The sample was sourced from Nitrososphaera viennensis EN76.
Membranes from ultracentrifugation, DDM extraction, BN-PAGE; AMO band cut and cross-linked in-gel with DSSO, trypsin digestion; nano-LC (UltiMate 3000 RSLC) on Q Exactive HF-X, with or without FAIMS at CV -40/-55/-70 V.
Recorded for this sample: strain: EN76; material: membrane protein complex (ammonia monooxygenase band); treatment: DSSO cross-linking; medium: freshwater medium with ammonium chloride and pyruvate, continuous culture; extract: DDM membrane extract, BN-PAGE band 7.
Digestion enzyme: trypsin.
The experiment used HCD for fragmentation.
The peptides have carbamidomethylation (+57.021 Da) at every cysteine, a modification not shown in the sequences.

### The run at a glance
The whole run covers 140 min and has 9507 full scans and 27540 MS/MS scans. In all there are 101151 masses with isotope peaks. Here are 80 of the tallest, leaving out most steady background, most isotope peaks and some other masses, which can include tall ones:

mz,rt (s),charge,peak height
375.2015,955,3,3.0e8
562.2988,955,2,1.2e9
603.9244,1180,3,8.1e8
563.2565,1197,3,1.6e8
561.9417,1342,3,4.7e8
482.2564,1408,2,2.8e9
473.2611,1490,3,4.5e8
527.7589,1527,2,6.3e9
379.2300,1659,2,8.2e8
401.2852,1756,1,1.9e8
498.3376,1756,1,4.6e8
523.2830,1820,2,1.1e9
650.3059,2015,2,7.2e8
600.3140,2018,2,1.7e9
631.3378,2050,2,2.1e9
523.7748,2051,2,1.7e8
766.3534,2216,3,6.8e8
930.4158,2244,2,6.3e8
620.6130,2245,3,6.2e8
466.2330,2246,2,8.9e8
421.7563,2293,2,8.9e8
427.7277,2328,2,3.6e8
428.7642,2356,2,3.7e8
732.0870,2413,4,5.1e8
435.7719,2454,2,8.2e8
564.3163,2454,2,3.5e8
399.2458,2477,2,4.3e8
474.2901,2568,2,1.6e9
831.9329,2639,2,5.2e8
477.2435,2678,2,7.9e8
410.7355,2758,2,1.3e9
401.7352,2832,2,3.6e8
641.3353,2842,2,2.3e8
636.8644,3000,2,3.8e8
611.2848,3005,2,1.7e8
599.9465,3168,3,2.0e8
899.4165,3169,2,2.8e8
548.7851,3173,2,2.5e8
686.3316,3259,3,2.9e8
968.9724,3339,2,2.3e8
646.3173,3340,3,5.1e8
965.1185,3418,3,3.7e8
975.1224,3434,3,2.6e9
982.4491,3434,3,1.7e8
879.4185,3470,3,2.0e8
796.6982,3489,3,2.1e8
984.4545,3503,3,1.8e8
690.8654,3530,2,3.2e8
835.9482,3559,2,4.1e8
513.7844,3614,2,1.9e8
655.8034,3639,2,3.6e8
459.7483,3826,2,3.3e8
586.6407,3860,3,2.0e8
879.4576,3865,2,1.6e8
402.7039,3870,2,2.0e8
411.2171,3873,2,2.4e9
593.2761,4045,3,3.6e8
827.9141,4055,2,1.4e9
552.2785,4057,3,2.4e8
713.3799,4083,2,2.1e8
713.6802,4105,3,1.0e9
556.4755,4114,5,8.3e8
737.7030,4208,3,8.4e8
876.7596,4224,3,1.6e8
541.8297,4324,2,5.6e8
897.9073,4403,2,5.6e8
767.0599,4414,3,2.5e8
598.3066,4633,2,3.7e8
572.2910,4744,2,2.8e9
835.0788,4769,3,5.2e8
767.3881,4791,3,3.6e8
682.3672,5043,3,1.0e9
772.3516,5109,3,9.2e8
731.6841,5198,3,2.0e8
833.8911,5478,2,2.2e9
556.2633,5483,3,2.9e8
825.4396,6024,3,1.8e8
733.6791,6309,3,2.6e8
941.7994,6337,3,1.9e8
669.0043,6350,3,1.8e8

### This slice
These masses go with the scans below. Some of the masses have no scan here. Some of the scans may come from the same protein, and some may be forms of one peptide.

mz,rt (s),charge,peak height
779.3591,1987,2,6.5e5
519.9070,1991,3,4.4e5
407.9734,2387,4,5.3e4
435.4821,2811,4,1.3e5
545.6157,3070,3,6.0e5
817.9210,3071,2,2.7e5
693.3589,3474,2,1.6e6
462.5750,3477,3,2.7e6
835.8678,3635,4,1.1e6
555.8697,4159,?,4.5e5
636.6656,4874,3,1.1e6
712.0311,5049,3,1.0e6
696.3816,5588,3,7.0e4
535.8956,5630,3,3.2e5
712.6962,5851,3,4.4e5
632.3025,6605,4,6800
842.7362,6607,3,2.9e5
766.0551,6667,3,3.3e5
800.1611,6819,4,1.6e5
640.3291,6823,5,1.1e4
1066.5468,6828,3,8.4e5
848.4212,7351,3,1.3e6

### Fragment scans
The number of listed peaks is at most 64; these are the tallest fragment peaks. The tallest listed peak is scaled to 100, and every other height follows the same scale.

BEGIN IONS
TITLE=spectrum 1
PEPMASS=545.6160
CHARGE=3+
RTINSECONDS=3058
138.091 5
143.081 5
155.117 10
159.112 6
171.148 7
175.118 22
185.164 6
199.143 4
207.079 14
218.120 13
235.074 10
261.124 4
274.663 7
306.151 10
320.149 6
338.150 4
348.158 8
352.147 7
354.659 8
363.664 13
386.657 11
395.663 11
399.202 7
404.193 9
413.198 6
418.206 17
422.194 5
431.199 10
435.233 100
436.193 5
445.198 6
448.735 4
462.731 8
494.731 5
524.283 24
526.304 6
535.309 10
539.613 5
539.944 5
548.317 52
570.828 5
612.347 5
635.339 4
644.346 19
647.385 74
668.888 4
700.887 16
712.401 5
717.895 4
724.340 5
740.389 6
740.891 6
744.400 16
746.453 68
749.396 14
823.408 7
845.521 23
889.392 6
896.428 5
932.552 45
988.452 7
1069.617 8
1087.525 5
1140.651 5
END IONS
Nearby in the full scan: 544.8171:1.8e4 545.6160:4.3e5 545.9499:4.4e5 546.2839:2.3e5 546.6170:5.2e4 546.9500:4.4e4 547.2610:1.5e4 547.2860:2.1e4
Explained peaks:
175.12 y1+
435.23 y3+
218.12 y3++
548.32 y4+
274.66 y4++
647.39 y5+
746.45 y6+
845.52 y7+
932.55 y8+
1069.62 y9+
535.31 y9++
1140.65 y10+
570.83 y10++
644.35 y11++
700.89 y12++
744.40 y13++
235.07 b2+
348.16 b3+
352.15 b6++
395.66 b7++
889.39 b8+
445.20 b8++
988.45 b9+
494.73 b9++
1087.53 b10+
418.21 y3-NH3+
526.30 y9-H2O++
612.35 y11-CH4SO++
635.34 y11-H2O++
668.89 y12-CH4SO++
712.40 y13-CH4SO++
386.66 b7-H2O++
436.19 b8-H2O++
207.08 a2+
524.28 parent-CH4SO+++
539.61 parent-H2O+++
539.94 parent-NH3+++
171.15 int(VV-CO)
199.14 int(VV)
261.12 int(IM[+15.9949])
Leading candidate: M[+15.9949]SIM[+15.9949]AHSVVVLPYR
Certainty: very high
Also possible: -
Protein: Multifunctional fusion protein (rpoA, A0A060HJ87)

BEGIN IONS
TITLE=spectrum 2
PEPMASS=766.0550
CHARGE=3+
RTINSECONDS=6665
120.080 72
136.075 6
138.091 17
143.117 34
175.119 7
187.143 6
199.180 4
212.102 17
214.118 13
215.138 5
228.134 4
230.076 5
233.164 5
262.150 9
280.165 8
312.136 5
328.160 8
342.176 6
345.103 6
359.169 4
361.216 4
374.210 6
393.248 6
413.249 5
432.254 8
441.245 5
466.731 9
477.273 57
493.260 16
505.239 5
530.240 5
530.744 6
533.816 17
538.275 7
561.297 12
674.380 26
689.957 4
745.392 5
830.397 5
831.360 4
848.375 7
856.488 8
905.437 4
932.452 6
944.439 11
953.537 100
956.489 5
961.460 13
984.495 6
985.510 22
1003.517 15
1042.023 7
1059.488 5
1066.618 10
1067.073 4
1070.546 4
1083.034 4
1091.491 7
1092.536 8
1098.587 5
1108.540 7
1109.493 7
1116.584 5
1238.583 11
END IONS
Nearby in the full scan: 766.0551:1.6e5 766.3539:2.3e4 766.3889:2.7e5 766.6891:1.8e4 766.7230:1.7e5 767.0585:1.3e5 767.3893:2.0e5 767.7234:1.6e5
Explained peaks: none
Leading candidate: not identified

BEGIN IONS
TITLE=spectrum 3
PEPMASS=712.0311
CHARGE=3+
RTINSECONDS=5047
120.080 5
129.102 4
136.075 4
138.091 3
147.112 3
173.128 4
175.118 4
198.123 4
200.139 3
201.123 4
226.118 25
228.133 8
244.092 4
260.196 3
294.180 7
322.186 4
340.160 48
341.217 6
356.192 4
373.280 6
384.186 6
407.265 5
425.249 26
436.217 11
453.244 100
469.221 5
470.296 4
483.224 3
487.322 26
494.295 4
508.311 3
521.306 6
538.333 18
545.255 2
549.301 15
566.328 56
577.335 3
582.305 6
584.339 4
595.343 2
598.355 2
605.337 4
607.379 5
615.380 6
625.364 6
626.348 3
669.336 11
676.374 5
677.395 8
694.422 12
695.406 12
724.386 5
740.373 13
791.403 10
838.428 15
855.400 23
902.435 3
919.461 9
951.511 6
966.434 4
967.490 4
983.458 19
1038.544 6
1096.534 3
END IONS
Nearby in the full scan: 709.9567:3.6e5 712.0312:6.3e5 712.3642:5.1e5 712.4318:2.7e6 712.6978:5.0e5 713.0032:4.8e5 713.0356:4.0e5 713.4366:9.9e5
Explained peaks:
175.12 y1+
322.19 y2+
469.22 y3+
582.31 y4+
669.34 y5+
740.37 y6+
855.40 y7+
983.46 y8+
1096.53 y9+
967.49 y17++
201.12 b2+
494.30 b5+
607.38 b6+
1038.54 b10+
605.34 y5-CH4SO+
676.37 y6-CH4SO+
791.40 y7-CH4SO+
919.46 y8-CH4SO+
966.43 y8-NH3+
483.22 y8-H2O++
173.13 a2+
120.08 imm F
Leading candidate: ISPPVLTSENIQDASIM[+15.9949]FR
Certainty: very high
Also possible: -
Protein: Peptidase (NVIE_027700, A0A060HUE1)

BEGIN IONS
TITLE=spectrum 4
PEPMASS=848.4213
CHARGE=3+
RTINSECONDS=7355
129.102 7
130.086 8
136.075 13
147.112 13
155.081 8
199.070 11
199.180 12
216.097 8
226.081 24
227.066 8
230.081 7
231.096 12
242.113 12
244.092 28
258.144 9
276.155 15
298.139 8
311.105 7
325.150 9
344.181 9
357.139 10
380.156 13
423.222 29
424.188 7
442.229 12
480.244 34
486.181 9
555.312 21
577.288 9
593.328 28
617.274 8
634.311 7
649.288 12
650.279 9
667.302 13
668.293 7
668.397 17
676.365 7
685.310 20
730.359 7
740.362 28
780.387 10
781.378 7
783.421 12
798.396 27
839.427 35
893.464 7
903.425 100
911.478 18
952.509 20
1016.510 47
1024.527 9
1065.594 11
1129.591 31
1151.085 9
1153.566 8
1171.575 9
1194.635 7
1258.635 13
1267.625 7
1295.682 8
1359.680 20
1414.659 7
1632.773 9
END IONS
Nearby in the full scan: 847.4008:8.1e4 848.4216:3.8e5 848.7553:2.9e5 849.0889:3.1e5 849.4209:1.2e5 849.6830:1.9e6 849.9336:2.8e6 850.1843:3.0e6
Explained peaks:
147.11 y1+
276.16 y2+
423.22 y3+
480.24 y4+
593.33 y5+
740.36 y6+
903.43 y7+
1016.51 y8+
1129.59 y9+
1258.64 y10+
1359.68 y11+
1632.77 y14+
244.09 b2+
685.31 b7+
798.40 b8+
911.48 b9+
1414.66 b14+
129.10 y1-H2O+
130.09 y1-NH3+
258.14 y2-H2O+
676.37 y6-CH4SO+
839.43 y7-CH4SO+
952.51 y8-CH4SO+
1065.59 y9-CH4SO+
1194.64 y10-CH4SO+
1295.68 y11-CH4SO+
226.08 b2-H2O+
227.07 b2-NH3+
380.16 b4-H2O+
667.30 b7-H2O+
780.39 b8-H2O+
893.46 b9-H2O+
216.10 a2+
155.08 int(PG)
231.10 int(TE)
242.11 int(PGS)
311.11 int(YM[+15.9949])
344.18 int(TEL)
424.19 int(IYM[+15.9949])
442.23 int(PGSTV)
555.31 int(PGSTVL)
136.08 imm Y
Leading candidate: ENPGSTVLIDSATELIYM[+15.9949]LGFEK
Certainty: very high
Also possible: -
Protein: Uncharacterized protein (NVIE_017570, A0A060HLC3)

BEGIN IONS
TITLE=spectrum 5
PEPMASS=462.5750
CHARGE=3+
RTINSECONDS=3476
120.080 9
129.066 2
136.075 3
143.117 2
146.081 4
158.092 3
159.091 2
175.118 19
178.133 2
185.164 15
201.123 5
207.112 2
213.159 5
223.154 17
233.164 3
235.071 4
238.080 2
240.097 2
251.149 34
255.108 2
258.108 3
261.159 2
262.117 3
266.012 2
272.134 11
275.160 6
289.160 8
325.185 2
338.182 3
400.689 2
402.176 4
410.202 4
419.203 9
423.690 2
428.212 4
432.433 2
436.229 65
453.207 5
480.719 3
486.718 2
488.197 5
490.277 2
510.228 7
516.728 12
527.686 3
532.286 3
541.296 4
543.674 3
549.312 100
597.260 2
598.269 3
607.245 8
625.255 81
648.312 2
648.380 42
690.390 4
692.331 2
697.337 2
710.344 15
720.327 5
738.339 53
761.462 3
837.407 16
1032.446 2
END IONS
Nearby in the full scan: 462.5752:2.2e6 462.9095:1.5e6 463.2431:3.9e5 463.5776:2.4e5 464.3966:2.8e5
Explained peaks:
175.12 y1+
289.16 y2+
436.23 y3+
549.31 y4+
275.16 y4++
648.38 y5+
761.46 y6+
251.15 b2+
338.18 b3+
453.21 b4+
510.23 b5+
625.26 b6+
738.34 b7+
837.41 b8+
419.20 b8++
158.09 y1-NH3+
272.13 y2-NH3+
532.29 y4-NH3+
607.25 b6-H2O+
720.33 b7-H2O+
410.20 b8-H2O++
223.15 a2+
597.26 a6+
710.34 a7+
185.16 int(IV-CO)
201.12 int(LS)
213.16 int(IV)
233.16 int(IF-CO)
261.16 int(IF)
262.12 int(FN)
120.08 imm F
Leading candidate: HLSDGDIVIFNR
Certainty: very high
Also possible: -
Protein: Multifunctional fusion protein (rpoA, A0A060HJ87)

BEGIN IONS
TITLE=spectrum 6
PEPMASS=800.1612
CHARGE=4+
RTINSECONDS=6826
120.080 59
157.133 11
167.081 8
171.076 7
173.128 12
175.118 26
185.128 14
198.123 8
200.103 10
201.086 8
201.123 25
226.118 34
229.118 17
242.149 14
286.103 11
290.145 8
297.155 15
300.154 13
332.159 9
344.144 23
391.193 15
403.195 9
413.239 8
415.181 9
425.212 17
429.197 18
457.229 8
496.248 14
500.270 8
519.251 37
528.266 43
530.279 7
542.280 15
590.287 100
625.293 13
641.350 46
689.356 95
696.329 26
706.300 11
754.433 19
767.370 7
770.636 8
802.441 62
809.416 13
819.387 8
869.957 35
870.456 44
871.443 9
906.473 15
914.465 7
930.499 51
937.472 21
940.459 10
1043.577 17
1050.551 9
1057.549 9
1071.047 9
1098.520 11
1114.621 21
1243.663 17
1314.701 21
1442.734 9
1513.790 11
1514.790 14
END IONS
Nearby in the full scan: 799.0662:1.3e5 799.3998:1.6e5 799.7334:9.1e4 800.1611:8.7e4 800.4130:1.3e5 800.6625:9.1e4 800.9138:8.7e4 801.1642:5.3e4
Explained peaks:
175.12 y1+
290.15 y2+
391.19 y3+
519.25 y4+
590.29 y5+
689.36 y6+
802.44 y7+
930.50 y8+
1043.58 y9+
1114.62 y10+
1243.66 y11+
1314.70 y12+
1513.79 y14+
869.96 y16++
1071.05 y20++
229.12 b2+
344.14 b3+
457.23 b4+
528.27 b5+
641.35 b6+
754.43 b7+
201.12 a2+
500.27 a5+
157.13 int(LA-CO)
185.13 int(LA)
198.12 int(PQ-CO)
200.10 int(QA)
201.09 int(AE)
226.12 int(PQ)
242.15 int(LQ)
297.16 int(APQ)
300.15 int(DLA)
332.16 int(PSF)
403.20 int(PSFA)
413.24 int(DLAI)
425.21 int(PQAQ)
429.20 int(EDLA)
496.25 int(PQAQA)
625.29 int(PQAQAE)
120.08 imm F
870.46 y16++ isotope
1514.79 y14+ isotope
Leading candidate: VEDLAILSTDPSFAPQAQAEALQLVAQTDR
Certainty: very high
Also possible: -
Protein: Uncharacterized protein (NVIE_017570, A0A060HLC3)

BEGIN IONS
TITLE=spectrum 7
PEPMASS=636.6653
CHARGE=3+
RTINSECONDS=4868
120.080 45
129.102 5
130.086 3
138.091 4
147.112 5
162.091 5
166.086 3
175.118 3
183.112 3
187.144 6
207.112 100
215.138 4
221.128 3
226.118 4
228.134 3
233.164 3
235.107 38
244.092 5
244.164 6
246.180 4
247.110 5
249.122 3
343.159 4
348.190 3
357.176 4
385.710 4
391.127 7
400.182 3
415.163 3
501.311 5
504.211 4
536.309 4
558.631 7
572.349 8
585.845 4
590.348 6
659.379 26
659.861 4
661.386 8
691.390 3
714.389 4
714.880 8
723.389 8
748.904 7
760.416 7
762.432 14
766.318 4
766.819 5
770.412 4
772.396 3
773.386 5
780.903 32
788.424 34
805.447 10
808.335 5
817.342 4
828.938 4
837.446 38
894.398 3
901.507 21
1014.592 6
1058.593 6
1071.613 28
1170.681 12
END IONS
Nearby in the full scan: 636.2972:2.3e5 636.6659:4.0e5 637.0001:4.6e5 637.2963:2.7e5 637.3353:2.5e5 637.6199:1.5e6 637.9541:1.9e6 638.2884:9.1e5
Explained peaks:
147.11 y1+
244.16 y2+
501.31 y4+
572.35 y5+
659.38 y6+
788.42 y7+
901.51 y8+
1014.59 y9+
1071.61 y10+
536.31 y10++
1170.68 y11+
585.85 y11++
723.39 y13++
780.90 y14++
837.45 y15++
558.63 y15+++
235.11 b2+
348.19 b3+
894.40 b8+
129.10 y1-H2O+
130.09 y1-NH3+
770.41 y7-H2O+
385.71 y7-H2O++
691.39 y13-CH4SO++
714.39 y13-H2O++
714.88 y13-NH3++
748.90 y14-CH4SO++
772.40 y14-NH3++
805.45 y15-CH4SO++
828.94 y15-NH3++
207.11 a2+
244.09 int(DQ)
247.11 int(M[+15.9949]V)
357.18 int(LDQ)
391.13 int(DQM[+15.9949])
504.21 int(LDQM[+15.9949])
120.08 imm F
Leading candidate: SFLDQM[+15.9949]VGLIESATRPK
Certainty: very high
Also possible: -
Protein: Potassium-transporting ATPase ATP-binding subunit (kdpB, A0A060HPD2)

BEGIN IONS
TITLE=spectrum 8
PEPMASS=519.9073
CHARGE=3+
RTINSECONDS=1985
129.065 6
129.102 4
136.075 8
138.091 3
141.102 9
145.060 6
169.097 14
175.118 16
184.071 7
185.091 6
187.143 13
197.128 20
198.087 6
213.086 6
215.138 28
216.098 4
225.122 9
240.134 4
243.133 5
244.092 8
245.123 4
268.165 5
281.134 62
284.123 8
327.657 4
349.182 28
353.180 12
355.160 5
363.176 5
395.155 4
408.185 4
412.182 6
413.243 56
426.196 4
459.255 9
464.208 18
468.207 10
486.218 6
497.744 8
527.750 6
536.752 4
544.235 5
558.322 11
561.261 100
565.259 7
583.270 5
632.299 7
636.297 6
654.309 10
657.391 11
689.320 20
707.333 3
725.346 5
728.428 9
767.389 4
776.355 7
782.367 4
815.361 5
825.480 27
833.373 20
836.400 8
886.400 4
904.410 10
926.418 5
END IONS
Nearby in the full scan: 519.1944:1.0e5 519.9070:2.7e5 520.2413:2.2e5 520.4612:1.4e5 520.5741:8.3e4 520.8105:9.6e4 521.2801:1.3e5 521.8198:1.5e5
Explained peaks:
175.12 y1+
349.18 y3+
464.21 y4+
561.26 y5+
281.13 y5++
632.30 y6+
689.32 y7+
776.36 y8+
833.37 y9+
904.41 y10+
536.75 y12++
243.13 b2+
486.22 b4+
583.27 b5+
654.31 b6+
725.35 b7+
782.37 b8+
926.42 b10+
245.12 y2-NH3+
544.24 y5-NH3+
815.36 y9-H2O+
408.19 y9-H2O++
886.40 y10-H2O+
527.75 y12-H2O++
225.12 b2-H2O+
353.18 b3-H2O+
468.21 b4-H2O+
565.26 b5-H2O+
636.30 b6-H2O+
707.33 b7-H2O+
215.14 a2+
129.07 int(AG)
141.10 int(PA-CO)
145.06 int(GS)
169.10 int(PA)
185.09 int(DP-CO)
198.09 int(AGS-H2O)
213.09 int(DP)
216.10 int(AGS)
240.13 int(PAA)
244.09 int(QD)
284.12 int(DPA)
355.16 int(DPAA)
412.18 int(QDPA)
Leading candidate: EIQDPAAGSGAPDSSR
Certainty: very high
Also possible: -
Protein: Peptidase (NVIE_027700, A0A060HUE1)

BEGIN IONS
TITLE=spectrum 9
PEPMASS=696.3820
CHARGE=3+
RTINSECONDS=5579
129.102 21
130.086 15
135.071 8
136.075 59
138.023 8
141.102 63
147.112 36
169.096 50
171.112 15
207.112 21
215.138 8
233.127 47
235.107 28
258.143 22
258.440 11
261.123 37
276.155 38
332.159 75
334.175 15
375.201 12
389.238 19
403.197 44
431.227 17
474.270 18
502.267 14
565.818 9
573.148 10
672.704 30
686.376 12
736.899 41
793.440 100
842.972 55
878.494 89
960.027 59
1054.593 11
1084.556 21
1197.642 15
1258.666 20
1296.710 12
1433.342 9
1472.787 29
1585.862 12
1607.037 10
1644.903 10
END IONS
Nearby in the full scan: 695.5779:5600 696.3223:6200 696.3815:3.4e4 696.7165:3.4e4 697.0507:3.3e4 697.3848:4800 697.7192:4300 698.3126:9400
Explained peaks:
147.11 y1+
276.16 y2+
389.24 y3+
1258.67 y10+
686.38 y11++
1472.79 y12+
736.90 y12++
1585.86 y13+
793.44 y13++
842.97 y14++
878.49 y15++
960.03 y16++
672.70 y17+++
169.10 b2+
332.16 b3+
403.20 b4+
502.27 b5+
129.10 y1-H2O+
130.09 y1-NH3+
258.14 y2-H2O+
141.10 a2+
375.20 a4+
474.27 a5+
171.11 int(AV)
207.11 int(YA-CO)
215.14 int(IT)
233.13 int(PY-CO)
235.11 int(YA)
261.12 int(PY)
334.18 int(YAV)
431.23 int(PYAV)
136.08 imm Y
Leading candidate: APYAVITLENIRDEIIEK
Certainty: very high
Also possible: -
Protein: Multifunctional fusion protein (rpoA, A0A060HJ87)

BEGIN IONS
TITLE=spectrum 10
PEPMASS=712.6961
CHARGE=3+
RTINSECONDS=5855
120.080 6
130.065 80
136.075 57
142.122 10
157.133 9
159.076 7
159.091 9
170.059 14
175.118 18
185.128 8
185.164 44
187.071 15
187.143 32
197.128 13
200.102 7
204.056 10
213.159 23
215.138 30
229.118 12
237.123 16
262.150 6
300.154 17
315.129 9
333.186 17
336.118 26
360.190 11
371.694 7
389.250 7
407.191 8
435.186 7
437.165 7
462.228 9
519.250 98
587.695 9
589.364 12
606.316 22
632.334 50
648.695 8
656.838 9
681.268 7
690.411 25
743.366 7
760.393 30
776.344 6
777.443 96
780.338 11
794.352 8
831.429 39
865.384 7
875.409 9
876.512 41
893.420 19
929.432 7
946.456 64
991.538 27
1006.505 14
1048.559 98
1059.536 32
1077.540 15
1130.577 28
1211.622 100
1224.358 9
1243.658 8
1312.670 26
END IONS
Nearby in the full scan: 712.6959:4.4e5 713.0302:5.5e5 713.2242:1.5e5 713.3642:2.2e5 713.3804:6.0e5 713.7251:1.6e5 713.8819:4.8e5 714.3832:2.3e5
Explained peaks:
175.12 y1+
262.15 y2+
333.19 y3+
462.23 y4+
519.25 y5+
632.33 y6+
760.39 y7+
831.43 y8+
946.46 y9+
1059.54 y10+
1130.58 y11+
1243.66 y12+
213.16 b2+
780.34 b7+
893.42 b8+
1006.51 b9+
1077.54 b10+
743.37 y7-NH3+
371.69 y7-H2O++
929.43 y9-NH3+
875.41 b8-H2O+
185.16 a2+
157.13 int(LA-CO)
159.08 int(AS)
185.13 int(LA)
187.07 int(DA)
200.10 int(AQ)
229.12 int(DL)
300.15 int(AID)
315.13 int(DAQ)
136.08 imm Y
Leading candidate: LVSSYDDLLAIDAQIGEASR
Certainty: very high
Also possible: -
Protein: Uncharacterized protein (NVIE_017570, A0A060HLC3)

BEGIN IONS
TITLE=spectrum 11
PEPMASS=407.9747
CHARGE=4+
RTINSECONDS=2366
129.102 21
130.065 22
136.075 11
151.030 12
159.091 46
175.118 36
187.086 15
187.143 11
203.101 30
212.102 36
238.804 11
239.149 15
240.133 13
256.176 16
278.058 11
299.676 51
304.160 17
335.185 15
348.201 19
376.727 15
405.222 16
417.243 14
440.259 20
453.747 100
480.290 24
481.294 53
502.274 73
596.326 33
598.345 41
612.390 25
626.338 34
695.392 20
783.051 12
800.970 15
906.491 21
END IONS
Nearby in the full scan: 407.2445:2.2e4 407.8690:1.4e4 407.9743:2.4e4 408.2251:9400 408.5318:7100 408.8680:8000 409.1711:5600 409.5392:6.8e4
Explained peaks:
175.12 y1+
596.33 y5+
695.39 y6+
348.20 y6++
405.22 y7++
906.49 y8+
453.75 y8++
502.27 y9++
335.19 y9+++
256.18 b2+
440.26 b4+
626.34 b5+
239.15 b2-NH3+
598.35 a5+
212.10 int(PN)
159.09 imm W
Leading candidate: VRPSWPPNVHANVR
Certainty: very high
Also possible: -
Protein: Carbonate dehydratase (NVIE_017960, A0A060HSC1)

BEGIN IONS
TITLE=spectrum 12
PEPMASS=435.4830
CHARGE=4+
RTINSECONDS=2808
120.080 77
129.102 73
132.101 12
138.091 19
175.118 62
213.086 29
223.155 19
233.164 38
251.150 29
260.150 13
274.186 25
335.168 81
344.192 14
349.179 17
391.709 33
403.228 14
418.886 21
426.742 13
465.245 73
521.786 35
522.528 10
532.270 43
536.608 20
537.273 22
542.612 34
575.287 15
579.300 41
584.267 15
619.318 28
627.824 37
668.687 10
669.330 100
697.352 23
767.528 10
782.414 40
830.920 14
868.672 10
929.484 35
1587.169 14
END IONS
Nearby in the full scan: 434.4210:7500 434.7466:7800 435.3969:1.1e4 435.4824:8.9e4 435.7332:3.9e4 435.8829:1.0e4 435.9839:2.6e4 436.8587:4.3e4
Explained peaks:
175.12 y1+
274.19 y2+
403.23 y3+
532.27 y4+
669.33 y5+
335.17 y5++
782.41 y6+
391.71 y6++
929.48 y7+
465.25 y7++
521.79 y8++
579.30 y9++
627.82 y10++
418.89 y10+++
542.61 y13+++
697.35 b6+
349.18 b6++
619.32 y10-NH3++
213.09 int(PD)
223.16 int(IH-CO)
251.15 int(IH)
120.08 imm F
Leading candidate: IKNEPDIFIHEEVR
Certainty: very high
Also possible: -
Protein: Peptidase (NVIE_027700, A0A060HUE1)

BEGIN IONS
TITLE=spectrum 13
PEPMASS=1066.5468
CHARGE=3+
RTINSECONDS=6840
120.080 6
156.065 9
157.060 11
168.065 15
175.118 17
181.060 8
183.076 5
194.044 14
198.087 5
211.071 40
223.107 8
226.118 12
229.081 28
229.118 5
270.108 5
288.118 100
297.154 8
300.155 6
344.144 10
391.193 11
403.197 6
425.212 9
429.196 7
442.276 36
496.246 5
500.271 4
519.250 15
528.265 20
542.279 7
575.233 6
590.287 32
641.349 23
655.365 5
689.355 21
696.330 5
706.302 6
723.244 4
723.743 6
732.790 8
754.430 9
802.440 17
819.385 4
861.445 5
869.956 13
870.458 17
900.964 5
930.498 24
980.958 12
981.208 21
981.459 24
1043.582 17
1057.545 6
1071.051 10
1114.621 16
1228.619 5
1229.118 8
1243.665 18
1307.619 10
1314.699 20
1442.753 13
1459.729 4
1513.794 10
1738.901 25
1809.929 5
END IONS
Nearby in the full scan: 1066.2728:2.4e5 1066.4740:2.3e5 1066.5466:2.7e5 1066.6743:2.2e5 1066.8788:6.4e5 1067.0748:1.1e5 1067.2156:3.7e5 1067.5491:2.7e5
Same neutral mass as scan 6, at another charge and at about the same time. Shared peaks include that scan's y8+, y9+, y10+, y11+, y12+, y14+, y16++ and y20++.
Explained peaks:
175.12 y1+
391.19 y3+
519.25 y4+
590.29 y5+
689.36 y6+
802.44 y7+
930.50 y8+
1043.58 y9+
1114.62 y10+
1243.67 y11+
1314.70 y12+
1442.75 y13+
1513.79 y14+
1738.90 y16+
869.96 y16++
1809.93 y17+
1071.05 y20++
229.12 b2+
344.14 b3+
528.27 b5+
641.35 b6+
754.43 b7+
1057.55 b10+
1459.73 b14+
861.45 y16-NH3++
500.27 a5+
226.12 int(PQ)
297.15 int(APQ)
300.16 int(DLA)
403.20 int(PSFA)
425.21 int(PQAQ)
429.20 int(EDLA)
120.08 imm F
870.46 y16++ isotope
Leading candidate: VEDLAILSTDPSFAPQAQAEALQLVAQTDR
Certainty: very high
Also possible: -
Protein: Uncharacterized protein (NVIE_017570, A0A060HLC3)

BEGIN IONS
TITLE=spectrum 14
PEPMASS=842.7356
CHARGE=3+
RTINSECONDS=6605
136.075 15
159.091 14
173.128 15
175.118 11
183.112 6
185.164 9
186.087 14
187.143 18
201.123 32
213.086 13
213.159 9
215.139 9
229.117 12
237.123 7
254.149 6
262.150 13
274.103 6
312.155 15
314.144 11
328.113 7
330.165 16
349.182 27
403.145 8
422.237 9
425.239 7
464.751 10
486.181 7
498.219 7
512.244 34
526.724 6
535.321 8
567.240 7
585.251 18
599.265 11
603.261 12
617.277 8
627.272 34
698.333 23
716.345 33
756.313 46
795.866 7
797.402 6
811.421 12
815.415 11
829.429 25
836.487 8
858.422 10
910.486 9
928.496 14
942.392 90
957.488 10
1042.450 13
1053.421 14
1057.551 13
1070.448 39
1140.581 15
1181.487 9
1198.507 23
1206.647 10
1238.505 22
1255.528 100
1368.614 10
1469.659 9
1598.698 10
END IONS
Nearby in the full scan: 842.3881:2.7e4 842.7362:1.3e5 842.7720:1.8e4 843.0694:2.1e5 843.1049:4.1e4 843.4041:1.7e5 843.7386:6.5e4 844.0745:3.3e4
Explained peaks:
175.12 y1+
262.15 y2+
349.18 y3+
512.24 y4+
627.27 y5+
756.31 y6+
942.39 y7+
1070.45 y8+
1198.51 y9+
1255.53 y10+
1368.61 y11+
1469.66 y12+
1598.70 y13+
201.12 b2+
617.28 b6+
716.35 b7+
829.43 b8+
928.50 b9+
1053.42 y8-NH3+
526.72 y8-H2O++
1181.49 y9-NH3+
1238.51 y10-NH3+
183.11 b2-H2O+
254.15 b3-H2O+
498.22 b5-H2O+
599.27 b6-H2O+
698.33 b7-H2O+
811.42 b8-H2O+
910.49 b9-H2O+
1140.58 b11-H2O+
173.13 a2+
185.16 int(VL-CO)
186.09 int(GQ)
187.14 int(TI-CO)
213.16 int(VL)
215.14 int(TI)
229.12 int(VE)
274.10 int(SAD)
312.16 int(ETV-H2O)
314.14 int(GQQ)
330.17 int(ETV)
403.15 int(SADE)
136.08 imm Y
159.09 imm W
Leading candidate: ISADETVLVETIGQQWEDYSSR
Certainty: very high
Also possible: -
Protein: Uncharacterized protein (NVIE_017570, A0A060HLC3)

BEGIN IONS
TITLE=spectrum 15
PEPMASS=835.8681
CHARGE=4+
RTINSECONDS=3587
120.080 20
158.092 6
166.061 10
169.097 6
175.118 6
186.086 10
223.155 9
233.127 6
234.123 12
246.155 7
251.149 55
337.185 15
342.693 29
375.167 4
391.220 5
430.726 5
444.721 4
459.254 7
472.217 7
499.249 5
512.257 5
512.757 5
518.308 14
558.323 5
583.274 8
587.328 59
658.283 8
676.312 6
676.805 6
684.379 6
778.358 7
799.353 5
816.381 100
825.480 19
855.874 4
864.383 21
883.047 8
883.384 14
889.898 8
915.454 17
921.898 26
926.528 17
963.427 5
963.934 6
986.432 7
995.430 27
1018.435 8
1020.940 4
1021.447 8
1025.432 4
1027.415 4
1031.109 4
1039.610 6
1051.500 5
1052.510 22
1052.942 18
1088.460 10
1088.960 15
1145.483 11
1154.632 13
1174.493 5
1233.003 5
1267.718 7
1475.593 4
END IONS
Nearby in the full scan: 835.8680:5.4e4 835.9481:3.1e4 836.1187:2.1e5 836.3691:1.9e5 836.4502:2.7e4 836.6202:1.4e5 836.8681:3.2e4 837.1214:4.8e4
Explained peaks:
175.12 y1+
246.16 y2+
816.38 y7+
915.45 y8+
1052.51 y9+
778.36 y13++
864.38 y15++
921.90 y16++
995.43 y17++
1052.94 y18++
1145.48 y20++
251.15 b2+
518.31 b5+
444.72 b8++
1051.50 b9+
583.27 b10++
676.31 b12++
158.09 y1-NH3+
799.35 y7-NH3+
855.87 y15-NH3++
889.90 y16-CH4SO++
963.43 y17-CH4SO++
986.43 y17-H2O++
1020.94 y18-CH4SO++
223.16 a2+
169.10 int(PA)
186.09 int(NA)
375.17 int(PYN)
120.08 imm F
963.93 y17-CH4SO++ isotope
1021.45 y18-CH4SO++ isotope
Leading candidate: LHPAVCP[+15.9949]PYNADFDGDEM[+15.9949]NLHVPQSEEAR
Certainty: very low
Also possible: LHPAVCPP[+15.9949]YNADFDGDEM[+15.9949]NLHVPQSEEAR - very low
Protein: Multifunctional fusion protein (rpoA, A0A060HJ87), if the peptide is right

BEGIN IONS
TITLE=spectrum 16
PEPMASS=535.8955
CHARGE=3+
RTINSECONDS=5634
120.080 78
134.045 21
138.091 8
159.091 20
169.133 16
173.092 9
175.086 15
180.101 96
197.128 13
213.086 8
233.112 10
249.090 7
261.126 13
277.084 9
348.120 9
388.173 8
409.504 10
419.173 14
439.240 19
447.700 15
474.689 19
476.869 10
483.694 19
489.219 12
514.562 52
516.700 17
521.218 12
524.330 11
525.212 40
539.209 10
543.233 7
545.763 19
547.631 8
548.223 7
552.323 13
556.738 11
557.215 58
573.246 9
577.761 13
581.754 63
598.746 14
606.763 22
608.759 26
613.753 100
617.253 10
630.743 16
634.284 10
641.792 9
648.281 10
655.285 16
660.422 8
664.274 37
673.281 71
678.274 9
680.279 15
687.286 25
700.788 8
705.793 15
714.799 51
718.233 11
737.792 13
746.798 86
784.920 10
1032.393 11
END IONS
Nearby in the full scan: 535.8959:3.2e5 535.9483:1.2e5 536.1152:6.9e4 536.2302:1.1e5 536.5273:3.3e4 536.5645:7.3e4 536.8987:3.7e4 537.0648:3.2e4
Explained peaks:
134.05 y1+
233.11 y2+
718.23 y6+
1032.39 y9+
261.13 b2+
197.13 b2-CH4SO+
514.56 parent-CH4SO+++
120.08 imm F
Leading candidate: IM[+15.9949]EAISNIANDFVD with a calcium ion in place of two protons (+37.947 Da); the site is not settled
Certainty: low
Also possible: -
Protein: Uncharacterized protein (NVIE_017570, A0A060HLC3), if the peptide is right

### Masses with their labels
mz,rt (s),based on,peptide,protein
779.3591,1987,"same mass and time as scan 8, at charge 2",EIQDPAAGSGAPDSSR,Peptidase (A0A060HUE1)
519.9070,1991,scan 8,EIQDPAAGSGAPDSSR,Peptidase (A0A060HUE1)
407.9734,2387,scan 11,VRPSWPPNVHANVR,Carbonate dehydratase (A0A060HSC1)
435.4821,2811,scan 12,IKNEPDIFIHEEVR,Peptidase (A0A060HUE1)
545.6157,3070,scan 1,M[+15.9949]SIM[+15.9949]AHSVVVLPYR,rpoA
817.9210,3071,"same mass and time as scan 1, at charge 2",M[+15.9949]SIM[+15.9949]AHSVVVLPYR,rpoA
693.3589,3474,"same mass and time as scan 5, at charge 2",HLSDGDIVIFNR,rpoA
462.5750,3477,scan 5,HLSDGDIVIFNR,rpoA
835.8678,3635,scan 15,LHPAVCP[+15.9949]PYNADFDGDEM[+15.9949]NLHVPQSEEAR (only a guess),"rpoA, if the peptide is right"
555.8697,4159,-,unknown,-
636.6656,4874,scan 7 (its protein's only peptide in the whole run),SFLDQM[+15.9949]VGLIESATRPK,kdpB (rests on one peptide)
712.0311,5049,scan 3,ISPPVLTSENIQDASIM[+15.9949]FR,Peptidase (A0A060HUE1)
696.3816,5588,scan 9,APYAVITLENIRDEIIEK,rpoA
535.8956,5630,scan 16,IM[+15.9949]EAISNIANDFVD + a calcium ion in place of two protons (+37.947 Da) (site open) (only a guess),"Uncharacterized protein (A0A060HLC3), if the peptide is right"
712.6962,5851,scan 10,LVSSYDDLLAIDAQIGEASR,Uncharacterized protein (A0A060HLC3)
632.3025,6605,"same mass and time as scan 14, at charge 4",ISADETVLVETIGQQWEDYSSR,Uncharacterized protein (A0A060HLC3)
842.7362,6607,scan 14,ISADETVLVETIGQQWEDYSSR,Uncharacterized protein (A0A060HLC3)
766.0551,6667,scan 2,unknown,-
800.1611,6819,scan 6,VEDLAILSTDPSFAPQAQAEALQLVAQTDR,Uncharacterized protein (A0A060HLC3)
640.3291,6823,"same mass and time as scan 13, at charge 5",VEDLAILSTDPSFAPQAQAEALQLVAQTDR,Uncharacterized protein (A0A060HLC3)
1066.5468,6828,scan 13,VEDLAILSTDPSFAPQAQAEALQLVAQTDR,Uncharacterized protein (A0A060HLC3)
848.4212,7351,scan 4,ENPGSTVLIDSATELIYM[+15.9949]LGFEK,Uncharacterized protein (A0A060HLC3)

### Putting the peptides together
- Scans 1, 5 and 9: 3 peptides of Multifunctional fusion protein (rpoA, A0A060HJ87). These scans cover residues 178-195, 466-477 and 484-497 of its 1322 residues. Scan 15 may belong here too.
- Scans 3, 8 and 12: 3 peptides of Peptidase (NVIE_027700, A0A060HUE1). These scans cover residues 71-89, 254-267 and 441-456 of its 504 residues.
- Scans 4, 6, 10, 13 and 14: 4 peptides of Uncharacterized protein (NVIE_017570, A0A060HLC3). These scans cover residues 156-227 and 486-508 of its 554 residues. Scan 16 may belong here too.